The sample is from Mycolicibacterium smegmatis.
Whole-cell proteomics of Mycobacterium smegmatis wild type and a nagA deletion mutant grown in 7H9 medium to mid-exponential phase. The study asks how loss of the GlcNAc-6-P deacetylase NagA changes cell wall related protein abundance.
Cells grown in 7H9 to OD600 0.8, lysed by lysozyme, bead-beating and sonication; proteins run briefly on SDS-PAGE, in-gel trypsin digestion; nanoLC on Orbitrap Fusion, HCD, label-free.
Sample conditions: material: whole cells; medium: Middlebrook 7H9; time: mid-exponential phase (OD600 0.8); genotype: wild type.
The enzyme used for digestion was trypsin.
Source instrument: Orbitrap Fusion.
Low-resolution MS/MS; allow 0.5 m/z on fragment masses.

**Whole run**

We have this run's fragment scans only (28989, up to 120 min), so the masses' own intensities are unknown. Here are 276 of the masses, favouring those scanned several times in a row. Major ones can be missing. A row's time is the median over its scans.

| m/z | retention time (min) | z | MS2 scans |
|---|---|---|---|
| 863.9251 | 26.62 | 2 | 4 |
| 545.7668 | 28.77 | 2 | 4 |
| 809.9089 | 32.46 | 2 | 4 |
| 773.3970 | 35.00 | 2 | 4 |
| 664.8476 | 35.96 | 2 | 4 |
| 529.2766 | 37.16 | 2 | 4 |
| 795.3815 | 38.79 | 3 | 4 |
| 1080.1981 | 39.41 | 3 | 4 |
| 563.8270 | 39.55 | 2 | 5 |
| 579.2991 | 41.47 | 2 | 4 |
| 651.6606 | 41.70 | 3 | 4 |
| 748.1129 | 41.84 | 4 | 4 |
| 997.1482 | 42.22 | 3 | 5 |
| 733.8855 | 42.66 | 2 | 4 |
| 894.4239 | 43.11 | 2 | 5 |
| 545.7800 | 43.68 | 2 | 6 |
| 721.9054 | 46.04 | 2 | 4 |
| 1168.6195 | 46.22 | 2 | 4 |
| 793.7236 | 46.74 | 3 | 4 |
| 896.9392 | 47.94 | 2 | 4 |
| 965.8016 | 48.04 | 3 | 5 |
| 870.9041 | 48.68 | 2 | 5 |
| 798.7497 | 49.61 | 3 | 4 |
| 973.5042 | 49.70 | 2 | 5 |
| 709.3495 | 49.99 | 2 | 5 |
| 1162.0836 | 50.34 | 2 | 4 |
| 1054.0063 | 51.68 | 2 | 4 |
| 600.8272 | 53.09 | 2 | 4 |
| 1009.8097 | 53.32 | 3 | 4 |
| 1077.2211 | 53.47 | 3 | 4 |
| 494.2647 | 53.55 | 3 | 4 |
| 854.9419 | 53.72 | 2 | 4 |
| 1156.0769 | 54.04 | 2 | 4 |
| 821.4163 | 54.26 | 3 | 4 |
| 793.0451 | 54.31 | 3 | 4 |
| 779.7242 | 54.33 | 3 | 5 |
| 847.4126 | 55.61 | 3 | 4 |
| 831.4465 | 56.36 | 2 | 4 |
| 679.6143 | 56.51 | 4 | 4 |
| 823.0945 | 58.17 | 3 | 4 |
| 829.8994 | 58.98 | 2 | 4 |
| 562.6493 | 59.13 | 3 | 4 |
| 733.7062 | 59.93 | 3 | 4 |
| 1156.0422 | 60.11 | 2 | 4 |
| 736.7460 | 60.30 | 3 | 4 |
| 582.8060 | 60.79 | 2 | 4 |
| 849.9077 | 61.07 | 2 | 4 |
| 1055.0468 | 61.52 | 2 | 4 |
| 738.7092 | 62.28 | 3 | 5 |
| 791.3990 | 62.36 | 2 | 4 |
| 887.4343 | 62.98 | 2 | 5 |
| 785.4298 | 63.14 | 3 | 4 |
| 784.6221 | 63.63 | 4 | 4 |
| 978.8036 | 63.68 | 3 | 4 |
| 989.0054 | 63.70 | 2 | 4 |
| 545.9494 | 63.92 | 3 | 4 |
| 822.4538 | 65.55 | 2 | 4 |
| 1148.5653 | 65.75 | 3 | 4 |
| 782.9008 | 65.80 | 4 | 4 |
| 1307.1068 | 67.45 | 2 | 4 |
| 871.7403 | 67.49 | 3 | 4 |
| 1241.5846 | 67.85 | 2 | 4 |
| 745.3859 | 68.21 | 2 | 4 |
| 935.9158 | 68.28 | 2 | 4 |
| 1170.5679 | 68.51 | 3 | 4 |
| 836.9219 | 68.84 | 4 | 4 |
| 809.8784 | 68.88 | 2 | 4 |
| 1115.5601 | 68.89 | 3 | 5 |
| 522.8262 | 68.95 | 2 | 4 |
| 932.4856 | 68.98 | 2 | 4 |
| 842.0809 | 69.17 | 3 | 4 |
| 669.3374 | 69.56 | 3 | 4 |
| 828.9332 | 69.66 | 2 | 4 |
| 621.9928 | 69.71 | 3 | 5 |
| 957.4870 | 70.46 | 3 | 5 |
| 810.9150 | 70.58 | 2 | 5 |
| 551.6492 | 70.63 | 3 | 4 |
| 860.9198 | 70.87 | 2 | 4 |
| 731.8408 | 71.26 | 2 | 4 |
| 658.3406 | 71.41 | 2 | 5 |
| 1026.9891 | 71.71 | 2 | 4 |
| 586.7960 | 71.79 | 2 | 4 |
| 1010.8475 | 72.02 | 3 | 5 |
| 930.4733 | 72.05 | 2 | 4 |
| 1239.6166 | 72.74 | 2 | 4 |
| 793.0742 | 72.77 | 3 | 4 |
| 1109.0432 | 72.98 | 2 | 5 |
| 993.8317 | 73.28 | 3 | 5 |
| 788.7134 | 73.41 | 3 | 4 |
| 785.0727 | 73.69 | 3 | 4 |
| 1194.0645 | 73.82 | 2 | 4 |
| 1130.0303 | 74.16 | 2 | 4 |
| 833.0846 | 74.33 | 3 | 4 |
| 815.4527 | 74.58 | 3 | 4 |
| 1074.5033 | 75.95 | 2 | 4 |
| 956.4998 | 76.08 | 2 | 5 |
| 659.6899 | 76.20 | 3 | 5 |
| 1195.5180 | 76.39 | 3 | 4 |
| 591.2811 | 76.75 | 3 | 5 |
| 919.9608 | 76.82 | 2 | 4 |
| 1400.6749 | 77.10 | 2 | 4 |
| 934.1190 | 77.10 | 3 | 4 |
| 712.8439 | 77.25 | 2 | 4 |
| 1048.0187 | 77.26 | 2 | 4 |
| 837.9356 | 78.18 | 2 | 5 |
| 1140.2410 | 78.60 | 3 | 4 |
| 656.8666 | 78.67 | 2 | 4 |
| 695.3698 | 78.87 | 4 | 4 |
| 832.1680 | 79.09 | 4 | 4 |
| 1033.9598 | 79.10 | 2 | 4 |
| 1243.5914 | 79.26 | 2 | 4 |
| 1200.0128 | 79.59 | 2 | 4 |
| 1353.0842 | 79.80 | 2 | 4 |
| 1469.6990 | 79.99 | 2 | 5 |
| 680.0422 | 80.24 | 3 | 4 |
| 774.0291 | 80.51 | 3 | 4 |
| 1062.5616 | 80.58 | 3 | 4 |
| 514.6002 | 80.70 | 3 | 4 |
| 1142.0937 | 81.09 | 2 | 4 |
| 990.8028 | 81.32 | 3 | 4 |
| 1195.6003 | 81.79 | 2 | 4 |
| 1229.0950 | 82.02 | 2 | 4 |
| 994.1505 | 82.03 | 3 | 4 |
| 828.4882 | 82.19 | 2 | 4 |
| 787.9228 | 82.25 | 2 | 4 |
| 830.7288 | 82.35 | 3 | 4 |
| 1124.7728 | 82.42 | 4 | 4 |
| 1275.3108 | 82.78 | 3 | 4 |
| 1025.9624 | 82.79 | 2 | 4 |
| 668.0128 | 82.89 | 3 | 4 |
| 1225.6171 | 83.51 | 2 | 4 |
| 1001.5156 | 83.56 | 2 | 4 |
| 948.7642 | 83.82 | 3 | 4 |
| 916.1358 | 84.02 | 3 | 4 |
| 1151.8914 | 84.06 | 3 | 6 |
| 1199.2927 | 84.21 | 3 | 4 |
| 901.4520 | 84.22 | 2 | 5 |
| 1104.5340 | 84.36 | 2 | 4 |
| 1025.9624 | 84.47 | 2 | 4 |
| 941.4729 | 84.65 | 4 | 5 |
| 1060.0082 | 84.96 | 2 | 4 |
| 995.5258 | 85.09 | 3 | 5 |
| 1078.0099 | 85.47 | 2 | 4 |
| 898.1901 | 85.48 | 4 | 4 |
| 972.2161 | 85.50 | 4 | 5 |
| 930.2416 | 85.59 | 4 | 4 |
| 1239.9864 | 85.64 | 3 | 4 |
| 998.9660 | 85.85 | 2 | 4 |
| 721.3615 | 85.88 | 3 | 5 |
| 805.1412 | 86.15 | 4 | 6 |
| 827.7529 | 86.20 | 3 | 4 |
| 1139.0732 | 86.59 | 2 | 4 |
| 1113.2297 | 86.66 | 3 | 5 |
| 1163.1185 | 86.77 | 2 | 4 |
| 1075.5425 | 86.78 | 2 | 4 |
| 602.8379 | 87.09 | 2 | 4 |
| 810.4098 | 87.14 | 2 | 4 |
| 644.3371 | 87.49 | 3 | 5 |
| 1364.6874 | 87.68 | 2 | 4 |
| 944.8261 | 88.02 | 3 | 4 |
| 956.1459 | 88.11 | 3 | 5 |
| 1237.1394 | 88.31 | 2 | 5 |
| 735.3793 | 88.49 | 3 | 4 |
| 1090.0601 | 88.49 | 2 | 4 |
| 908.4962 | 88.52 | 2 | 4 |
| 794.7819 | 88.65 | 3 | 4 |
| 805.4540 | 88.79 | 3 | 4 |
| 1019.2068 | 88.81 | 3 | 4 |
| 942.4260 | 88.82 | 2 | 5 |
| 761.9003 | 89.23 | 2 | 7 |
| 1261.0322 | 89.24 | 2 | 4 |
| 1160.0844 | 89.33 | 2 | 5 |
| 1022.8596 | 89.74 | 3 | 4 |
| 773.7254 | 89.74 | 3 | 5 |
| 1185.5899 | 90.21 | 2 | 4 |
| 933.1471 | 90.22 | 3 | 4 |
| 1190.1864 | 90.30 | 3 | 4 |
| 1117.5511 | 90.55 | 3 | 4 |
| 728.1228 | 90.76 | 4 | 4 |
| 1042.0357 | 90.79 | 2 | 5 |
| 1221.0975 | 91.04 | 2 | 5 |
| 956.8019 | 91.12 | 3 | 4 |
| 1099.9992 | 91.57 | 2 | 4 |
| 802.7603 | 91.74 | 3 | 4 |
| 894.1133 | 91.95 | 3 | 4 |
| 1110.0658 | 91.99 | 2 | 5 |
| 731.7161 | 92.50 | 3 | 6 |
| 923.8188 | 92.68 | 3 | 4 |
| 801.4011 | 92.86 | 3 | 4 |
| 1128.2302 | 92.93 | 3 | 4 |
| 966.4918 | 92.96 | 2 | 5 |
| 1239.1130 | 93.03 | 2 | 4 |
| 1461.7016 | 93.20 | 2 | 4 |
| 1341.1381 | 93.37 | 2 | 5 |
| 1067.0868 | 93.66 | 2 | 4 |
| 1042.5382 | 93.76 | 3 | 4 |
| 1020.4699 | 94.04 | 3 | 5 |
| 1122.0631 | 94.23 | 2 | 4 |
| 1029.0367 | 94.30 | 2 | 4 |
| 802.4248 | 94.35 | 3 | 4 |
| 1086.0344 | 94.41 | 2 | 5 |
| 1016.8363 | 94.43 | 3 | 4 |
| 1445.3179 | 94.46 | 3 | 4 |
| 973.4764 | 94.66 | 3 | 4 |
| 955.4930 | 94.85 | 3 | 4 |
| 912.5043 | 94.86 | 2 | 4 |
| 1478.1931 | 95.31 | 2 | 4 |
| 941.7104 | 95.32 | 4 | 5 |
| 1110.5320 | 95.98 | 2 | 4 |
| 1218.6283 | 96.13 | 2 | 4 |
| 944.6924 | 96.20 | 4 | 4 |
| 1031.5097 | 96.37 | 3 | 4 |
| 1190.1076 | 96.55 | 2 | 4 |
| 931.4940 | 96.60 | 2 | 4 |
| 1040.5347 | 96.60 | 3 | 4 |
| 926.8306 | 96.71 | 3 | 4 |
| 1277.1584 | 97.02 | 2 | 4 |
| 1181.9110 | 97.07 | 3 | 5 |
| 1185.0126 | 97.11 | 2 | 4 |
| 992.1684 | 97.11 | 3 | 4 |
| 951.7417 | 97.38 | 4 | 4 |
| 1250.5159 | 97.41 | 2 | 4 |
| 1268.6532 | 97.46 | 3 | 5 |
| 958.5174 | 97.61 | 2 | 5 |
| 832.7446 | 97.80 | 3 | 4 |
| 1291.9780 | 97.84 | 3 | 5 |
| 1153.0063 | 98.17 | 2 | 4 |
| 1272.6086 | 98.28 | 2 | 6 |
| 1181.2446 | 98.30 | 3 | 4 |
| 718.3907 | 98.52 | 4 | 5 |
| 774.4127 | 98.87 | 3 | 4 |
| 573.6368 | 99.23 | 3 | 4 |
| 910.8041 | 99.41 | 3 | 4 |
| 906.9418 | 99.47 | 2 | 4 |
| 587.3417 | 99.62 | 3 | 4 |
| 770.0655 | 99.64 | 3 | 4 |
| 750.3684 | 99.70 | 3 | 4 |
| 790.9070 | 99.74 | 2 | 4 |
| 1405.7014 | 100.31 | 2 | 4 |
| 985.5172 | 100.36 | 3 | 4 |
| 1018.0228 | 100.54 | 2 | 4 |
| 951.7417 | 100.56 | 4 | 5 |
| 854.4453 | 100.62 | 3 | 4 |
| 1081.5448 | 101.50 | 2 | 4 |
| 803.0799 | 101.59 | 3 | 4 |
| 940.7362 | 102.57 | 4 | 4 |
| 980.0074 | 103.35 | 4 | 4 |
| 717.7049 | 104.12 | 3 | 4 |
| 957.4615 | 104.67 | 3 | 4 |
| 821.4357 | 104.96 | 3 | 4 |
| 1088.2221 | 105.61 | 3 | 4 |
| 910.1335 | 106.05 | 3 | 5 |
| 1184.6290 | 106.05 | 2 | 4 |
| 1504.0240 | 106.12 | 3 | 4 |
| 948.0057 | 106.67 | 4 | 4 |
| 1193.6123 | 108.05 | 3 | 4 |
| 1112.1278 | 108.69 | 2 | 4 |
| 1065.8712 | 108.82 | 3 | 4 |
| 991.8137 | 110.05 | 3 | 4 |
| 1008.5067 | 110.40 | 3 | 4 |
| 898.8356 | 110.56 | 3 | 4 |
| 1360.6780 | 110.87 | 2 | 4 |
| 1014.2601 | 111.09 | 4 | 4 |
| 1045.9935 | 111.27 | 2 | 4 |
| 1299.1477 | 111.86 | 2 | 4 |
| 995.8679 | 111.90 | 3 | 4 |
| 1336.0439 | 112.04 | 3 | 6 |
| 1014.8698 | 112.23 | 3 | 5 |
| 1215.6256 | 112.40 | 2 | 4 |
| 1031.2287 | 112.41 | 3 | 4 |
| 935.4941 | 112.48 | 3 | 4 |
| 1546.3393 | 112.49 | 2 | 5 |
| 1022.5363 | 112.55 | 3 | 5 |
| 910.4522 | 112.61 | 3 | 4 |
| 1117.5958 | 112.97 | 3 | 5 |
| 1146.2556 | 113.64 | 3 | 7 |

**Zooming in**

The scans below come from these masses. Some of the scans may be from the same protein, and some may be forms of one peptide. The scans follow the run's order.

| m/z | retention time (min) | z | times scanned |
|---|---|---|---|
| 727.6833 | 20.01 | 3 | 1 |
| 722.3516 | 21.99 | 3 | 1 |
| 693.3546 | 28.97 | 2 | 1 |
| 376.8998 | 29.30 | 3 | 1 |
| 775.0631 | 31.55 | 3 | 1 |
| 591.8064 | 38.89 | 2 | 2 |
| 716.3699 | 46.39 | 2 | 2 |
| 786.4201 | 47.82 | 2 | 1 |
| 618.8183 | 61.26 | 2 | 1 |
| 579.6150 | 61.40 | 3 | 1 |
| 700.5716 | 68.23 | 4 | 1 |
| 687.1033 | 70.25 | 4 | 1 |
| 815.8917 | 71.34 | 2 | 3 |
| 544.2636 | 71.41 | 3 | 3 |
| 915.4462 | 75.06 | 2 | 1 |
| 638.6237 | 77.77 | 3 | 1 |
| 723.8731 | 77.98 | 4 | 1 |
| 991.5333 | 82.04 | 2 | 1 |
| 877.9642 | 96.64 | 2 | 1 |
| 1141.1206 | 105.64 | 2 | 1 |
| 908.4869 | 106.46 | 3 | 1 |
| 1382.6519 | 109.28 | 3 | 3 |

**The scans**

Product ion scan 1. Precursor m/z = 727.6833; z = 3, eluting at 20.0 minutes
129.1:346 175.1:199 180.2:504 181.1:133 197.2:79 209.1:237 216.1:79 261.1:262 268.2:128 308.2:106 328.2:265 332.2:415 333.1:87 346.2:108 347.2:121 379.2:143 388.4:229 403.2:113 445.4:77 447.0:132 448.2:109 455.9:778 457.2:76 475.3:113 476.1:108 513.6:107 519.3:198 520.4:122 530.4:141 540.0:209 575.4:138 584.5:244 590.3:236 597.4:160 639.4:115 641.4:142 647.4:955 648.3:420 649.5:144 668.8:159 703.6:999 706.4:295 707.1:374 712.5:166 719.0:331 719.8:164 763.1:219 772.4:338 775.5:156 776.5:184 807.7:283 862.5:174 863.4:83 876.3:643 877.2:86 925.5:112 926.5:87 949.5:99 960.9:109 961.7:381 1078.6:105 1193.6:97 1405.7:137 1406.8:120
Likeliest peptide: LM(+15.99)AVHAHPDDESSKGAATTAR
Posterior probability: 99%
Other candidates: -
From: Mycothiol S-conjugate amidase (mca, A0R2W9)
Marked peaks: 175.1 is y1, 347.2 is y3, 519.3 is y5, 590.3 is y6, 647.4 is y7, 775.5 is y8, 388.4 is y8++, 862.5 is y9, 949.5 is y10, 475.3 is y10++, 1078.6 is y11, 540.0 is y11++, 1193.6 is y12, 597.4 is y12++, 1405.7 is y14, 703.6 is y14++, 807.7 is y16++, 876.3 is y17++, 584.5 is y17+++, 925.5 is y18++, 960.9 is y19++, 261.1 is b2, 332.2 is b3, 216.1 is b4++, 639.4 is b6, 776.5 is b7, 763.1 is y15-H2O++, 403.2 is a4, 648.3 is y7 iso1, 863.4 is y9 iso1, 1406.8 is y14 iso1

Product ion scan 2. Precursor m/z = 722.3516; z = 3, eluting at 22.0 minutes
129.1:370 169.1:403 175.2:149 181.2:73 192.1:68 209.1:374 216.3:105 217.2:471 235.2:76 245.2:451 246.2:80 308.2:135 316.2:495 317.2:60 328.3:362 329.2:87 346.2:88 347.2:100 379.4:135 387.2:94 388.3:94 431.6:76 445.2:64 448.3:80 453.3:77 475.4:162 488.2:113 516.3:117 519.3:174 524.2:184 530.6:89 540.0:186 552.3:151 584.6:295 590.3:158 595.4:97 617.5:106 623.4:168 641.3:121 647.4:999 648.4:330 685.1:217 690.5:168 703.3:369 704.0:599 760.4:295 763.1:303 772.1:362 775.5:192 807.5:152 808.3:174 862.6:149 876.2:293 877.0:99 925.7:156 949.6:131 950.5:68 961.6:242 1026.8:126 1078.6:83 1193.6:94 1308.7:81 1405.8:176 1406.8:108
Compared with scan 1, the neutral mass is about 16.00 Da lighter. The peaks in common include scan 1's y11++, y12, y14, y14++, y16++, y17++, y17+++ and y18++. Shifted by that mass: that scan's b2 to 245.2, b3 to 316.2, b6 to 623.4, b7 to 760.4.
Likeliest peptide: LMAVHAHPDDESSKGAATTAR
Posterior probability: 99%
Other candidates: -
From: Mycothiol S-conjugate amidase (mca, A0R2W9)
Marked peaks: 175.2 is y1, 246.2 is y2, 347.2 is y3, 448.3 is y4, 519.3 is y5, 590.3 is y6, 647.4 is y7, 775.5 is y8, 388.3 is y8++, 862.6 is y9, 949.6 is y10, 475.4 is y10++, 1078.6 is y11, 540.0 is y11++, 1193.6 is y12, 1308.7 is y13, 1405.8 is y14, 703.3 is y14++, 772.1 is y15++, 807.5 is y16++, 876.2 is y17++, 584.6 is y17+++, 925.7 is y18++, 617.5 is y18+++, 1026.8 is y20++, 245.2 is b2, 316.2 is b3, 552.3 is b5, 623.4 is b6, 760.4 is b7, 763.1 is y15-H2O++, 217.2 is a2, 595.4 is a6, 648.4 is y7 iso1, 950.5 is y10 iso1, 1406.8 is y14 iso1

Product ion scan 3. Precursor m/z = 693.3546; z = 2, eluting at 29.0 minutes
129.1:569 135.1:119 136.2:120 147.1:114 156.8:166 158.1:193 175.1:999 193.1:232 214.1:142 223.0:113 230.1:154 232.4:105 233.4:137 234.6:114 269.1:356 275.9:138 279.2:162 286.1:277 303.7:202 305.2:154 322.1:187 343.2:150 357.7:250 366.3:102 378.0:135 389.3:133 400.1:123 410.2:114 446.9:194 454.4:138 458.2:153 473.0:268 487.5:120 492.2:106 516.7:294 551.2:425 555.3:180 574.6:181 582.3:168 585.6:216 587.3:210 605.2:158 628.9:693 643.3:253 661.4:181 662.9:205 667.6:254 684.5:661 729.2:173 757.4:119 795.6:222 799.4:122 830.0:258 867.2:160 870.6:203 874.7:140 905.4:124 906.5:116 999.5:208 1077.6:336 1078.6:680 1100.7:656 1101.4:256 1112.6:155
Likeliest peptide: ERPETAADEIVR
Posterior probability: 99%
Other candidates: -
From: Steroid C26-monooxygenase (cyp125, A0R4Y3)
Marked peaks: 175.1 is y1, 874.7 is y8, 1100.7 is y10, 551.2 is y10++, 628.9 is y11++, 286.1 is b2, 870.6 is b8, 999.5 is b9, 1112.6 is b10, 158.1 is y1-NH3, 269.1 is b2-NH3, 366.3 is b3-NH3

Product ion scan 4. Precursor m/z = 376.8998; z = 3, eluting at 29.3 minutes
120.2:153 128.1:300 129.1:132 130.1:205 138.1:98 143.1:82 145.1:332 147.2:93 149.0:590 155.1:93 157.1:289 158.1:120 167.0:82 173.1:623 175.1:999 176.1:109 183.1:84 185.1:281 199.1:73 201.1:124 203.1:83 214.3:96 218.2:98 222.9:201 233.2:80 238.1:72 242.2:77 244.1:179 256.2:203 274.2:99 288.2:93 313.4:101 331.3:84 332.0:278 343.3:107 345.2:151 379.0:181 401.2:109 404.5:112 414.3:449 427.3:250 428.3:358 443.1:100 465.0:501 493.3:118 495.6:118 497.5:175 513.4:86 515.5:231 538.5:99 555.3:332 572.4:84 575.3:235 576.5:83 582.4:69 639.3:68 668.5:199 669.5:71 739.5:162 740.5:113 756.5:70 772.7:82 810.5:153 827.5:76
Likeliest peptide: VTTAALQLRR
Posterior probability: 99%
Other candidates: -
From: Putative maltooligosyltrehalose synthase (MSMEG3192, A4ZHS7)
Marked peaks: 175.1 is y1, 331.3 is y2, 572.4 is y4, 756.5 is y6, 379.0 is y6++, 827.5 is y7, 414.3 is y7++, 465.0 is y8++, 515.5 is y9++, 201.1 is b2, 427.3 is y3-NH3, 555.3 is y4-NH3, 183.1 is b2-H2O, 173.1 is a2, 274.2 is a3, 222.9 is b5++ or y3++, 343.3 is y5++ or b7++

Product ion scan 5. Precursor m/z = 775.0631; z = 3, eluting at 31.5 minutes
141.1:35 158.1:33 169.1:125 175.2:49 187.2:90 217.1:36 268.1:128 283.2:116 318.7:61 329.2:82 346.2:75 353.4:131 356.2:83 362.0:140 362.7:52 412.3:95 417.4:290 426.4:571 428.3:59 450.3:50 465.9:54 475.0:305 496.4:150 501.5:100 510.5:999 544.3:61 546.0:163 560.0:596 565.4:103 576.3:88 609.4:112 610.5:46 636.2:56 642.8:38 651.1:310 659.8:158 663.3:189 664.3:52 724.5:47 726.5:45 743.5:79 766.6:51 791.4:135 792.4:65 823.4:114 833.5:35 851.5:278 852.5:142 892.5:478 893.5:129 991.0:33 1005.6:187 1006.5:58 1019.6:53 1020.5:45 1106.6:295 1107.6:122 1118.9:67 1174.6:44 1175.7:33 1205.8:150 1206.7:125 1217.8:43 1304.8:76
Likeliest peptide: RGDVHASQPAVVTITQSTENGR
Posterior probability: 99%
Other candidates: -
From: L-threonine aldolase (MSMEI_4344, I7GDH3)
Marked peaks: 175.2 is y1, 346.2 is y3, 576.3 is y5, 663.3 is y6, 791.4 is y7, 892.5 is y8, 1005.6 is y9, 1106.6 is y10, 1205.8 is y11, 1304.8 is y12, 329.2 is b3, 428.3 is b4, 565.4 is b5, 283.2 is b5++, 318.7 is b6++, 851.5 is b8, 426.4 is b8++, 475.0 is b9++, 1019.6 is b10, 510.5 is b10++, 560.0 is b11++, 1217.8 is b12, 609.4 is b12++, 158.1 is y1-NH3, 833.5 is b8-H2O, 651.1 is b13-H2O++, 823.4 is a8, 664.3 is y6 iso1, 792.4 is y7 iso1, 852.5 is b8 iso1, 893.5 is y8 iso1, 1006.5 is y9 iso1, 1107.6 is y10 iso1, 1206.7 is y11 iso1

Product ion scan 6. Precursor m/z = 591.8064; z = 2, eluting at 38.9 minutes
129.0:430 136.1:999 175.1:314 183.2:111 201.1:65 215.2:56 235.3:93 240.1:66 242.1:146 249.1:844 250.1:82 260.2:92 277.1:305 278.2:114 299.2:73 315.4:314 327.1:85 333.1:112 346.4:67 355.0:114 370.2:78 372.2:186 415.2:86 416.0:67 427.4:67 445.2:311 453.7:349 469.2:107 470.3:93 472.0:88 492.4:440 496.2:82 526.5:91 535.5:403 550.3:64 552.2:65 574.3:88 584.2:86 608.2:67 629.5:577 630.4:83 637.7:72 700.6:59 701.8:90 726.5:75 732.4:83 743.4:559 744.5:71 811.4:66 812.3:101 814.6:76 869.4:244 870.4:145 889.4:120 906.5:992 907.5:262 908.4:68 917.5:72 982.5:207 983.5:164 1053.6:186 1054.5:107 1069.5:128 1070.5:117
Likeliest peptide: LYYNHGFLR
Posterior probability: 99%
Other candidates: -
From: Mycothiol S-conjugate amidase (mca, A0R2W9)
Marked peaks: 175.1 is y1, 492.4 is y4, 629.5 is y5, 315.4 is y5++, 743.4 is y6, 372.2 is y6++, 906.5 is y7, 453.7 is y7++, 1069.5 is y8, 535.5 is y8++, 277.1 is b2, 726.5 is y6-NH3, 889.4 is y7-NH3, 249.1 is a2, 136.1 is imm Y, 630.4 is y5 iso1, 744.5 is y6 iso1, 907.5 is y7 iso1

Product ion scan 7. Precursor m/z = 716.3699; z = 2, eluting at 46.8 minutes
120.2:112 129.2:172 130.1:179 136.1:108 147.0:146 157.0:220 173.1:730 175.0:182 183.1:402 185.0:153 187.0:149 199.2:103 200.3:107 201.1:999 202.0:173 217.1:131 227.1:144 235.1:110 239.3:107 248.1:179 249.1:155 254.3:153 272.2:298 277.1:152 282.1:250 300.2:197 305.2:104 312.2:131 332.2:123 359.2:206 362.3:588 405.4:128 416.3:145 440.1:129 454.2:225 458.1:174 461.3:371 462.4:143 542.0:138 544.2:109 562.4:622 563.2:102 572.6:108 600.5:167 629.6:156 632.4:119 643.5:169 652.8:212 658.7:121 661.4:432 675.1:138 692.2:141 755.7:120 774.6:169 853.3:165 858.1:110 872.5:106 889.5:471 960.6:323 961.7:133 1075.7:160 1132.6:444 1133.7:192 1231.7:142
Likeliest peptide: EAVGDADIVTVGGTK
Posterior probability: 99%
Other candidates: -
From: L-threonine aldolase (MSMEI_4344, I7GDH3)
Marked peaks: 147.0 is y1, 248.1 is y2, 305.2 is y3, 362.3 is y4, 461.3 is y5, 562.4 is y6, 661.4 is y7, 774.6 is y8, 889.5 is y9, 960.6 is y10, 1075.7 is y11, 1132.6 is y12, 1231.7 is y13, 201.1 is b2, 300.2 is b3, 129.2 is y1-H2O, 130.1 is y1-NH3, 872.5 is y9-NH3, 183.1 is b2-H2O, 282.1 is b3-H2O, 454.2 is b5-H2O, 173.1 is a2, 272.2 is a3, 462.4 is y5 iso1, 563.2 is y6 iso1, 961.7 is y10 iso1, 1133.7 is y12 iso1

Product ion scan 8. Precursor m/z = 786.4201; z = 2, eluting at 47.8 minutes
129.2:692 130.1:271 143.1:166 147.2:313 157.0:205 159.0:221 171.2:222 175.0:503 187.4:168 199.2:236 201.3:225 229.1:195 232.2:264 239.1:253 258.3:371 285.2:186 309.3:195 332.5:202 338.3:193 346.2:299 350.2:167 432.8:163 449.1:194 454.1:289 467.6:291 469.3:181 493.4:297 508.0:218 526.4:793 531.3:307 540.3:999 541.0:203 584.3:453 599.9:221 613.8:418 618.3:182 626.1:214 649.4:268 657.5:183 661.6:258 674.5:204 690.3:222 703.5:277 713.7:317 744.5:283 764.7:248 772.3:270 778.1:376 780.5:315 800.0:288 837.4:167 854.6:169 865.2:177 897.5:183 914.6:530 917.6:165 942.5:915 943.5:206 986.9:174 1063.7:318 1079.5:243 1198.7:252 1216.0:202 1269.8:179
Likeliest peptide: RPELFEGIHFAQK
Posterior probability: 99%
Other candidates: -
From: L-threonine aldolase (MSMEI_4344, I7GDH3)
Marked peaks: 147.2 is y1, 346.2 is y3, 493.4 is y4, 772.3 is b6, 942.5 is b8, 1079.5 is b9, 540.3 is b9++, 613.8 is b10++, 713.7 is b12++, 129.2 is a1, 943.5 is b8 iso1

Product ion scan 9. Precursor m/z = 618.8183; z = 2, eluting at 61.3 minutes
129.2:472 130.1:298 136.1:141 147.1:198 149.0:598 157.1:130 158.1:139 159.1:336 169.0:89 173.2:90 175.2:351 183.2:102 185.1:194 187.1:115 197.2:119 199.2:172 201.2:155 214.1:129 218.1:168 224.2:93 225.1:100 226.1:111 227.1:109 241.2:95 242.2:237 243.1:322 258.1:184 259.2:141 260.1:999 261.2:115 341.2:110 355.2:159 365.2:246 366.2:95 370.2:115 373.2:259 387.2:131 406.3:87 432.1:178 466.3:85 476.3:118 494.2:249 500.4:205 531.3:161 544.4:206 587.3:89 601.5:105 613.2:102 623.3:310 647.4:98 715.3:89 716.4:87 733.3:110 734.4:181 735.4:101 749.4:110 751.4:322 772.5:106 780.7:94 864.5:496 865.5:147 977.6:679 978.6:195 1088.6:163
Likeliest peptide: MQLLQEEFAK
Posterior probability: 99%
Other candidates: -
From: Mycothiol S-conjugate amidase (mca, A0R2W9)
Marked peaks: 147.1 is y1, 218.1 is y2, 365.2 is y3, 494.2 is y4, 623.3 is y5, 751.4 is y6, 864.5 is y7, 977.6 is y8, 260.1 is b2, 373.2 is b3, 129.2 is y1-H2O, 201.2 is y2-NH3, 476.3 is y4-H2O, 734.4 is y6-NH3, 1088.6 is y9-NH3, 242.2 is b2-H2O, 243.1 is b2-NH3, 355.2 is b3-H2O, 735.4 is y6-NH3 iso1, 865.5 is y7 iso1, 978.6 is y8 iso1

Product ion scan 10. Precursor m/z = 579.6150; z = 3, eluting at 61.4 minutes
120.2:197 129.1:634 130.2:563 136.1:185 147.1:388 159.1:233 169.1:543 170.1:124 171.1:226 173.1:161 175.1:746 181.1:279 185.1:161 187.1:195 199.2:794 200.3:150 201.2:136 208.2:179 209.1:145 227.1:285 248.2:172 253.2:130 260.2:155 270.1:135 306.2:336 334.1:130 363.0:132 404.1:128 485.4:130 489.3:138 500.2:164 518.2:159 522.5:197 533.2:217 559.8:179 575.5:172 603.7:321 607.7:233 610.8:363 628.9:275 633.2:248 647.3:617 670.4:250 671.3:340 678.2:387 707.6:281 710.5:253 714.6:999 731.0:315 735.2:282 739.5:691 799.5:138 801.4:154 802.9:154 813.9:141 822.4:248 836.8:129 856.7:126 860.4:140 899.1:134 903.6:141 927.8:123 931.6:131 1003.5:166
Likeliest peptide: FWPTAMTTLSTHDTK
Posterior probability: 98%
Other candidates: -
From: Putative maltooligosyltrehalose synthase (MSMEG3192, A4ZHS7)
Marked peaks: 147.1 is y1, 248.2 is y2, 363.0 is y3, 500.2 is y4, 801.4 is y7, 1003.5 is y9, 603.7 is y11++, 334.1 is b2, 129.1 is y1-H2O, 670.4 is y6-H2O, 306.2 is a2, 159.1 is imm W

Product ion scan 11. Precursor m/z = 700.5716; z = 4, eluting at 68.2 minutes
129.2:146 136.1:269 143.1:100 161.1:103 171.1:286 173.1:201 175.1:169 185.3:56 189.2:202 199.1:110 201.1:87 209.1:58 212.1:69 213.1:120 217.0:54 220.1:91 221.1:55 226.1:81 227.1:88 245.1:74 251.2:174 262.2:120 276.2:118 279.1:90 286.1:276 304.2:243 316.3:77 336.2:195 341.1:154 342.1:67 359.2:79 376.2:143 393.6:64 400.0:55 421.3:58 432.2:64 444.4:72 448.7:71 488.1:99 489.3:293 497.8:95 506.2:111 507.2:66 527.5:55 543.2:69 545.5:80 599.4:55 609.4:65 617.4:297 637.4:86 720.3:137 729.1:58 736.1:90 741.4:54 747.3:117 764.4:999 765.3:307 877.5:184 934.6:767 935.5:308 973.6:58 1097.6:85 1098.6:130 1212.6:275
Likeliest peptide: KAEFAGHGWDADEIPDPQDPATFER
Posterior probability: 90%
Other candidates: -
From: Malto-oligosyltrehalose trehalohydrolase (treZ, I7G8P5)
Marked peaks: 175.1 is y1, 304.2 is y2, 226.1 is y3++, 720.3 is y6, 1098.6 is y19++, 741.4 is b7, 400.0 is b8++, 764.4 is b14++, 286.1 is y2-H2O

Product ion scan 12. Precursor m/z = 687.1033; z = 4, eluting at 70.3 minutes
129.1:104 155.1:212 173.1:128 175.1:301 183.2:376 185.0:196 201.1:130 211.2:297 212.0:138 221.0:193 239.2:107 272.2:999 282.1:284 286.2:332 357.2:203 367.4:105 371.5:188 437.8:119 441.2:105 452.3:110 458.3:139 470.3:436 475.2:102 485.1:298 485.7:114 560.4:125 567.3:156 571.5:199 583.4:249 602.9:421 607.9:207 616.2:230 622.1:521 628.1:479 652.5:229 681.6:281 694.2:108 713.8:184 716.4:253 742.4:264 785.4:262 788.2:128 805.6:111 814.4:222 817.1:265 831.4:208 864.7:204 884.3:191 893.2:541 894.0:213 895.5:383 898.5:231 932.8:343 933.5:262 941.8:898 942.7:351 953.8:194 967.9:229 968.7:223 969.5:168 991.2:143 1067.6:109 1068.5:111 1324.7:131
Likeliest peptide: LGDLALPIAPGTGSGTGAEVHDLQHYR
Posterior probability: 99%
Other candidates: -
From: Putative maltooligosyltrehalose synthase (MSMEG3192, A4ZHS7)
Marked peaks: 175.1 is y1, 475.2 is y3, 716.4 is y5, 831.4 is y6, 1067.6 is y8, 1324.7 is y11, 785.4 is y14++, 893.2 is y17++, 941.8 is y18++, 628.1 is y18+++, 286.2 is b3, 470.3 is b5, 583.4 is b6, 458.3 is y3-NH3, 452.3 is b5-H2O, 864.7 is y16++ or b9

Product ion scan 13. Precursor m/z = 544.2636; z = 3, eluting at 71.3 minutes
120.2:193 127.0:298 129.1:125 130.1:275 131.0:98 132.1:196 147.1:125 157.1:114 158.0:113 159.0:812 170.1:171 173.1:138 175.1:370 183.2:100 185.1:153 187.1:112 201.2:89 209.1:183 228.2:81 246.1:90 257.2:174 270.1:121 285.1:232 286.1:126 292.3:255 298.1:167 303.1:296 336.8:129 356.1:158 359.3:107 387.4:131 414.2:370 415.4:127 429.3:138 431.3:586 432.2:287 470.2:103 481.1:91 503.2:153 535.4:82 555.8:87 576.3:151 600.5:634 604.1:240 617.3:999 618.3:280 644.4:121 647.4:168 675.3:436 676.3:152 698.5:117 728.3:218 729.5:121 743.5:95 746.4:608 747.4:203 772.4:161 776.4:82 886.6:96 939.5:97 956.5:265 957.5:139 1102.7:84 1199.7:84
Likeliest peptide: GDFFHAPIEWQQR
Posterior probability: 99%
Other candidates: -
From: Mycothiol S-conjugate amidase (mca, A0R2W9)
Marked peaks: 175.1 is y1, 431.3 is y3, 617.3 is y4, 746.4 is y5, 956.5 is y7, 173.1 is b2, 675.3 is b6, 772.4 is b7, 600.5 is b10++, 157.1 is y1-H2O, 285.1 is y2-H2O, 414.2 is y3-NH3, 120.2 is imm F, 159.0 is imm W, 618.3 is y4 iso1, 676.3 is b6 iso1, 747.4 is y5 iso1, 957.5 is y7 iso1

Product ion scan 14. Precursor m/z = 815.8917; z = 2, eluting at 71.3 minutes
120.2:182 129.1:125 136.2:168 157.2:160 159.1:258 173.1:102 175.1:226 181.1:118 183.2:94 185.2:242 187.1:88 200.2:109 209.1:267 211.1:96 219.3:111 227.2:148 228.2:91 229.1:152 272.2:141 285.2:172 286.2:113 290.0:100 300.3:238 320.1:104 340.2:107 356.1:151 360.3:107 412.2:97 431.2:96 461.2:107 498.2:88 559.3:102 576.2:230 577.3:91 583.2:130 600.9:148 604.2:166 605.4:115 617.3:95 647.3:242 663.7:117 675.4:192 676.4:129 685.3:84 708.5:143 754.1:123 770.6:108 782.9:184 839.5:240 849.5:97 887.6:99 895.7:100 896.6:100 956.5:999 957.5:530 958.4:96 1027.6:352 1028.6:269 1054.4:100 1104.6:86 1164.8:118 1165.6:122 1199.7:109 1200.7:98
The same neutral mass as scan 13, in a different charge state and at about the same time. Shared peaks include scan 13's b2, b6, y1, y3, y4 and y7.
Likeliest peptide: GDFFHAPIEWQQR
Posterior probability: 99%
Other candidates: -
From: Mycothiol S-conjugate amidase (mca, A0R2W9)
Marked peaks: 175.1 is y1, 431.2 is y3, 617.3 is y4, 956.5 is y7, 1027.6 is y8, 1164.8 is y9, 173.1 is b2, 320.1 is b3, 604.2 is b5, 675.4 is b6, 157.2 is y1-H2O, 285.2 is y2-H2O, 576.2 is a5, 120.2 is imm F, 159.1 is imm W, 957.5 is y7 iso1, 1028.6 is y8 iso1

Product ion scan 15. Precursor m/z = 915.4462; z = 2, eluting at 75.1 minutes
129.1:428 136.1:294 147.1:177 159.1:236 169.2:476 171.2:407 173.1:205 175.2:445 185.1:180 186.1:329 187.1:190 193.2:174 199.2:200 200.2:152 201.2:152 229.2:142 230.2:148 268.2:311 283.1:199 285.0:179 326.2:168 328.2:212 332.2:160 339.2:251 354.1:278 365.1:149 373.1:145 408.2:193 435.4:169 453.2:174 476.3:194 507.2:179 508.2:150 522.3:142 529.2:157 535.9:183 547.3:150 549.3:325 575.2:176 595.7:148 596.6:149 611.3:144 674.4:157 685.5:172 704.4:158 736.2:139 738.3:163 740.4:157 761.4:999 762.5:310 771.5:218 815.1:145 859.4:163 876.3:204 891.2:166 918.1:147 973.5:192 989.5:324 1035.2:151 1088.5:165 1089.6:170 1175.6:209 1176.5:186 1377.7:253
Likeliest peptide: ANPAVAMSVIDPDNPYR
Posterior probability: 99%
Other candidates: -
From: Pyridoxamine 5'-phosphate oxidase-related FMN-binding protein (MSMEI_3300, I7FM16)
Marked peaks: 175.2 is y1, 549.3 is y4, 761.4 is y6, 876.3 is y7, 989.5 is y8, 1088.5 is y9, 1175.6 is y10, 1377.7 is y12, 186.1 is b2, 283.1 is b3, 354.1 is b4, 453.2 is b5, 859.4 is y7-NH3, 169.2 is b2-NH3, 507.2 is b6-NH3, 326.2 is a4, 435.4 is y3 or b5-H2O, 136.1 is imm Y, 762.5 is y6 iso1, 1176.5 is y10 iso1

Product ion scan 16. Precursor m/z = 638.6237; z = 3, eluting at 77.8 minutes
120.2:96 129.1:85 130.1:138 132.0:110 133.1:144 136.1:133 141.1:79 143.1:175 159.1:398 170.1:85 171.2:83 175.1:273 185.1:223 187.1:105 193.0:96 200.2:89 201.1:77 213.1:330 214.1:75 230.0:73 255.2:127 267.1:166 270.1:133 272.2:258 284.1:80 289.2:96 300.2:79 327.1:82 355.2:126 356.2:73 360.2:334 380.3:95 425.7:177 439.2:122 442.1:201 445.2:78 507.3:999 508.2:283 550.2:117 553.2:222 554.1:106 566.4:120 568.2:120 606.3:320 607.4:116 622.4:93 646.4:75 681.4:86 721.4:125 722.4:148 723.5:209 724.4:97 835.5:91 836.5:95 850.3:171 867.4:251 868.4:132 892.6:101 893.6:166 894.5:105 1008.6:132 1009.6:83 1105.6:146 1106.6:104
Likeliest peptide: WLEHWDPDNDVFANR
Posterior probability: 99%
Other candidates: -
From: Mycothiol S-conjugate amidase (mca, A0R2W9)
Marked peaks: 175.1 is y1, 289.2 is y2, 360.2 is y3, 507.3 is y4, 606.3 is y5, 721.4 is y6, 835.5 is y7, 300.2 is b2, 566.4 is b4, 867.4 is b6, 272.2 is a2 or y2-NH3, 120.2 is imm F, 159.1 is imm W, 508.2 is y4 iso1, 607.4 is y5 iso1, 868.4 is b6 iso1

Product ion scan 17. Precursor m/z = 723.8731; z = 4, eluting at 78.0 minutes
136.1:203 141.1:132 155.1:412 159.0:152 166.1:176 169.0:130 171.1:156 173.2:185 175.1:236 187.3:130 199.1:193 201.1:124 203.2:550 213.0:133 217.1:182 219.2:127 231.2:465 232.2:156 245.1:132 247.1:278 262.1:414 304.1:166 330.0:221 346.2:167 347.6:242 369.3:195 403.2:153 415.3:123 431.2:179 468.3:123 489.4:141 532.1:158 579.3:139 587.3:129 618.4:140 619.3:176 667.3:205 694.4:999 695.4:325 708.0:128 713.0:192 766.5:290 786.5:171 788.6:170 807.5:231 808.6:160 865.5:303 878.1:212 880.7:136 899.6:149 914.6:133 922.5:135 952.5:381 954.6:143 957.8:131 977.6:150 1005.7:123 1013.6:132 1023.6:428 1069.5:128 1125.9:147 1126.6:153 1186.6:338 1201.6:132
Likeliest peptide: VMVVTLTGGERGDILNPAM(+15.99)DLPEVHGR
Posterior probability: 98%
Other candidates: -
From: Mycothiol S-conjugate amidase (mca, A0R2W9)
Marked peaks: 175.1 is y1, 232.2 is y2, 369.3 is y3, 468.3 is y4, 694.4 is y6, 807.5 is y7, 922.5 is y8, 1069.5 is y9, 619.3 is y11++, 1125.9 is y21++, 231.2 is b2, 579.3 is y5-H2O, 1126.6 is b11-NH3, 203.2 is a2, 695.4 is y6 iso1

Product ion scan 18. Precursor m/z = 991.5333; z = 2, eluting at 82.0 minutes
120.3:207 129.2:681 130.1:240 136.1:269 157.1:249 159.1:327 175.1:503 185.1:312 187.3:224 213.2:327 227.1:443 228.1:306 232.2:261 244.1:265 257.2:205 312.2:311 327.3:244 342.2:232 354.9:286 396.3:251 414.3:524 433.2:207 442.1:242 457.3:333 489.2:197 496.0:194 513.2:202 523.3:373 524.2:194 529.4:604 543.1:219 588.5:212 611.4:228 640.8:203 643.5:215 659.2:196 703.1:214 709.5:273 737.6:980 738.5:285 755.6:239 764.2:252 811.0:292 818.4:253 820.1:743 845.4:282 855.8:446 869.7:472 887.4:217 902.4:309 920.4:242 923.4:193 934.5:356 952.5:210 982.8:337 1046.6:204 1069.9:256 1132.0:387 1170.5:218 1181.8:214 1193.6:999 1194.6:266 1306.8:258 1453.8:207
Likeliest peptide: ARVPVTLPEDDLFKGVEP
Posterior probability: 99%
Other candidates: -
From: Mycothiol S-conjugate amidase (mca, A0R2W9)
Marked peaks: 529.4 is y5, 327.3 is b3, 523.3 is b5, 737.6 is b7, 1193.6 is b11, 1306.8 is b12, 1453.8 is b13, 820.1 is b15++, 869.7 is b16++, 396.3 is a4, 709.5 is a7, 982.8 is p-H2O++, 120.3 is imm F, 738.5 is b7 iso1, 1194.6 is b11 iso1

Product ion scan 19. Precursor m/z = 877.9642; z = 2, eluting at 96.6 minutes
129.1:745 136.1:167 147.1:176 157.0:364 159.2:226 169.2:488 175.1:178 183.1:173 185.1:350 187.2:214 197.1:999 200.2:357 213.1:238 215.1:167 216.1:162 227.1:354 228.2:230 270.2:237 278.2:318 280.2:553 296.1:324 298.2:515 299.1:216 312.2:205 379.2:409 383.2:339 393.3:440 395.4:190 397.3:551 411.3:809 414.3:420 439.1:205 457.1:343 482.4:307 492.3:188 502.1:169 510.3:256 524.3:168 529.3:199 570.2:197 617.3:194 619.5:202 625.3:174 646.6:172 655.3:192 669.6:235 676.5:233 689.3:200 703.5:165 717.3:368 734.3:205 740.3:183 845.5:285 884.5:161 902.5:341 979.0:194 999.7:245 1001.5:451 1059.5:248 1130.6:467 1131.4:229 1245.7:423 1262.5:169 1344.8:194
Compared with scan 18, the neutral mass is about 227.14 Da lighter. The peaks in common include that scan's y5. Shifted by that mass: scan 18's b5 to 296.1 (b3 here), b7 to 510.3 (b5 here).
Likeliest peptide: VPVTLPEDDLFKGVEP
Posterior probability: 90%
Other candidates: -
From: Mycothiol S-conjugate amidase (mca, A0R2W9)
Marked peaks: 529.3 is y5, 676.5 is y6, 1245.7 is y11, 197.1 is b2, 296.1 is b3, 397.3 is b4, 510.3 is b5, 278.2 is b3-H2O, 379.2 is b4-H2O, 492.3 is b5-H2O, 169.2 is a2, 482.4 is a5

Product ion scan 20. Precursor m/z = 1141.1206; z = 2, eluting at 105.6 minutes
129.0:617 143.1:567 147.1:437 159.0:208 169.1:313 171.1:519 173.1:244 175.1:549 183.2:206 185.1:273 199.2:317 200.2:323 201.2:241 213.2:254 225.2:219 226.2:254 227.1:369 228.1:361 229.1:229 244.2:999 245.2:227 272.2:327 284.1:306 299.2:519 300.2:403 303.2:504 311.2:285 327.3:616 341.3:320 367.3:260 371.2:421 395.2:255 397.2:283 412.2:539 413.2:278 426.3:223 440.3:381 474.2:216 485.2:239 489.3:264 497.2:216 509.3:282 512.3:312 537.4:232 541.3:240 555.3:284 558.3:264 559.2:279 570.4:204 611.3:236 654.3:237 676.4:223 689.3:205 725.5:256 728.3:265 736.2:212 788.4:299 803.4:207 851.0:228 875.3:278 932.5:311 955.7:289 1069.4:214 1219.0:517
Likeliest peptide: GLGVLIDAVFNHLGPSGNYLPK
Posterior probability: 90%
Other candidates: -
From: Malto-oligosyltrehalose trehalohydrolase (treZ, I7G8P5)
Marked peaks: 147.1 is y1, 244.2 is y2, 875.3 is y8, 932.5 is y9, 171.1 is b2, 327.3 is b4, 440.3 is b5, 129.0 is y1-H2O, 226.2 is y2-H2O, 227.1 is y2-NH3, 143.1 is a2, 200.2 is a3, 299.2 is a4, 412.2 is a5

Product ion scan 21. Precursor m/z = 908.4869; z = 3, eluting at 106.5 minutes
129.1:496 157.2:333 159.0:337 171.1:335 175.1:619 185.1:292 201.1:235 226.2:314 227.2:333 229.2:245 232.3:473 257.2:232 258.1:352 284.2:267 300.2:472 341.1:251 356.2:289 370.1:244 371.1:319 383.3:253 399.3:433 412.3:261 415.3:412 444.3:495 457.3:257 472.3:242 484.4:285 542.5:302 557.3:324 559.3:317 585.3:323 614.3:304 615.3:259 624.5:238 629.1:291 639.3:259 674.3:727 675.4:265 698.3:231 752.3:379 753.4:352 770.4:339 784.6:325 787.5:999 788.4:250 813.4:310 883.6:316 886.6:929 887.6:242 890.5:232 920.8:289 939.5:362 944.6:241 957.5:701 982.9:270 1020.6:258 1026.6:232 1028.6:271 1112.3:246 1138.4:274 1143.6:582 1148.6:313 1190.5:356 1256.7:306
Likeliest peptide: LSGAQLTVLPSDDGLIDAAVLDDAVVR
Posterior probability: 99%
Other candidates: -
From: L-threonine aldolase (MSMEI_4344, I7GDH3)
Marked peaks: 175.1 is y1, 444.3 is y4, 559.3 is y5, 674.3 is y6, 787.5 is y7, 886.6 is y8, 957.5 is y9, 1028.6 is y10, 1143.6 is y11, 1256.7 is y12, 629.1 is y12++, 920.8 is y18++, 201.1 is b2, 258.1 is b3, 457.3 is b5, 229.2 is b5++, 770.4 is b8, 883.6 is b9, 157.2 is y1-H2O, 257.2 is y2-NH3, 356.2 is y3-NH3, 675.4 is y6 iso1, 788.4 is y7 iso1, 887.6 is y8 iso1

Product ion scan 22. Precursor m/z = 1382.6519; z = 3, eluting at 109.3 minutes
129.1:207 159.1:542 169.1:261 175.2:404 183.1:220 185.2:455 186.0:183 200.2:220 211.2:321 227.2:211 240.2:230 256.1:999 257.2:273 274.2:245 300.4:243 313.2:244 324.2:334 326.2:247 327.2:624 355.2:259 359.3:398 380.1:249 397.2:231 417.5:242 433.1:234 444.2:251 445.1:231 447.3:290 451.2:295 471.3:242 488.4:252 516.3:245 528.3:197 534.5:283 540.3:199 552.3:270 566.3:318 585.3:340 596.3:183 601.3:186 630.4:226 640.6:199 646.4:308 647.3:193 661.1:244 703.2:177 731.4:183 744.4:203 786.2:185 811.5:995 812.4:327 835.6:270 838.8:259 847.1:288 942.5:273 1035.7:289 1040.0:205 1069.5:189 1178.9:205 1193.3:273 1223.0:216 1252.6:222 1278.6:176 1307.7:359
Likeliest peptide: AALALGSPYTAMLFMGEEWGSSSPFQFFSSHPEPELAR
Posterior probability: 60%
Other candidates: -
From: Malto-oligosyltrehalose trehalohydrolase (treZ, I7G8P5), if the peptide is right
Marked peaks: 175.2 is y1, 359.3 is y3, 488.4 is y4, 585.3 is y5, 811.5 is y7, 1035.7 is y9, 703.2 is y19+++, 256.1 is b3, 327.2 is b4, 471.3 is y4-NH3, 1252.6 is y11-NH3, 566.3 is b7-H2O, 1040.0 is b20-H2O++, 159.1 is imm W, 812.4 is y7 iso1

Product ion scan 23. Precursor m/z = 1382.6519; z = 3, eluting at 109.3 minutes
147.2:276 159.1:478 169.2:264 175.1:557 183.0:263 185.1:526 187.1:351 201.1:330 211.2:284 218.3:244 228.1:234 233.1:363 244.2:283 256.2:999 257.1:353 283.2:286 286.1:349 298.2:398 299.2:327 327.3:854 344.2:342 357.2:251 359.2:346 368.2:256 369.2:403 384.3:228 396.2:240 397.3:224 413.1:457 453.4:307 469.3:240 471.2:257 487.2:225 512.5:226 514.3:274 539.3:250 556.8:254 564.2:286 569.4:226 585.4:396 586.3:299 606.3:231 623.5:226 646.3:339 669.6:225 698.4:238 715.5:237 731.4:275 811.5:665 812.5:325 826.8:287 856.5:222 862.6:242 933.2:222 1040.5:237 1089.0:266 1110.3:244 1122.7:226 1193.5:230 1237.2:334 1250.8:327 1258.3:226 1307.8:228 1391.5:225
Likeliest peptide: AALALGSPYTAMLFMGEEWGSSSPFQFFSSHPEPELAR
Posterior probability: 60%
Other candidates: -
From: Malto-oligosyltrehalose trehalohydrolase (treZ, I7G8P5), if the peptide is right
Marked peaks: 175.1 is y1, 359.2 is y3, 585.4 is y5, 811.5 is y7, 1122.7 is y10, 256.2 is b3, 327.3 is b4, 471.2 is y4-NH3, 469.3 is a6, 159.1 is imm W, 812.5 is y7 iso1

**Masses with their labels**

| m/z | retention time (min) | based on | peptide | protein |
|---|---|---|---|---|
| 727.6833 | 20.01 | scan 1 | LM(+15.99)AVHAHPDDESSKGAATTAR | mca |
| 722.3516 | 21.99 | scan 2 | LMAVHAHPDDESSKGAATTAR | mca |
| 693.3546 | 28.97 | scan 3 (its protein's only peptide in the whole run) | ERPETAADEIVR | cyp125 (rests on one peptide) |
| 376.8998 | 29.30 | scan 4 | VTTAALQLRR | Putative maltooligosyltrehalose synthase (A4ZHS7) |
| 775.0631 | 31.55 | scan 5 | RGDVHASQPAVVTITQSTENGR | L-threonine aldolase (I7GDH3) |
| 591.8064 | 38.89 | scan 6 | LYYNHGFLR | mca |
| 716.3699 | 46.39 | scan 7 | EAVGDADIVTVGGTK | L-threonine aldolase (I7GDH3) |
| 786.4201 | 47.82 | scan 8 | RPELFEGIHFAQK | L-threonine aldolase (I7GDH3) |
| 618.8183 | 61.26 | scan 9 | MQLLQEEFAK | mca |
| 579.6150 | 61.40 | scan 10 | FWPTAMTTLSTHDTK | Putative maltooligosyltrehalose synthase (A4ZHS7) |
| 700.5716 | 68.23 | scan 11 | KAEFAGHGWDADEIPDPQDPATFER | treZ |
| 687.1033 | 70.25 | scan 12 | LGDLALPIAPGTGSGTGAEVHDLQHYR | Putative maltooligosyltrehalose synthase (A4ZHS7) |
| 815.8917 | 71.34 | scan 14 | GDFFHAPIEWQQR | mca |
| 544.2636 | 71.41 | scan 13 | GDFFHAPIEWQQR | mca |
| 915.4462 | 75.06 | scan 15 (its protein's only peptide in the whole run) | ANPAVAMSVIDPDNPYR | Pyridoxamine 5'-phosphate oxidase-related FMN-binding protein (I7FM16) (rests on one peptide) |
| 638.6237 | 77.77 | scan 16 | WLEHWDPDNDVFANR | mca |
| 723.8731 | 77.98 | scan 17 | VMVVTLTGGERGDILNPAM(+15.99)DLPEVHGR | mca |
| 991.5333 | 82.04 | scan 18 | ARVPVTLPEDDLFKGVEP | mca |
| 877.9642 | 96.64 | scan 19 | VPVTLPEDDLFKGVEP | mca |
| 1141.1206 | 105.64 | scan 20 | GLGVLIDAVFNHLGPSGNYLPK | treZ |
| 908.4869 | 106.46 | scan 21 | LSGAQLTVLPSDDGLIDAAVLDDAVVR | L-threonine aldolase (I7GDH3) |
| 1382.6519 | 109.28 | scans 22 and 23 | AALALGSPYTAMLFMGEEWGSSSPFQFFSSHPEPELAR (uncertain) | treZ, if the peptide is right |

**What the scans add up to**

- Scans 1, 2, 6, 9, 13, 14, 16, 17, 18 and 19: 8 peptides of Mycothiol S-conjugate amidase (mca, A0R2W9). These scans cover residues 6-26, 34-60, 174-182, 185-194, 204-218, 247-259 and 271-288 of its 288 residues.
- Scans 4, 10 and 12: 3 peptides of Putative maltooligosyltrehalose synthase (MSMEG3192, A4ZHS7). These scans cover residues 160-186, 466-480 and 657-666 of its 758 residues.
- Scans 5, 7, 8 and 21: 4 peptides of L-threonine aldolase (MSMEI_4344, I7GDH3). These scans cover residues 103-151, 192-206 and 219-231 of its 341 residues.
- Scans 11 and 20: 2 peptides of Malto-oligosyltrehalose trehalohydrolase (treZ, I7G8P5). These scans cover residues 174-195 and 445-469 of its 583 residues. Scans 22 and 23 may belong here too.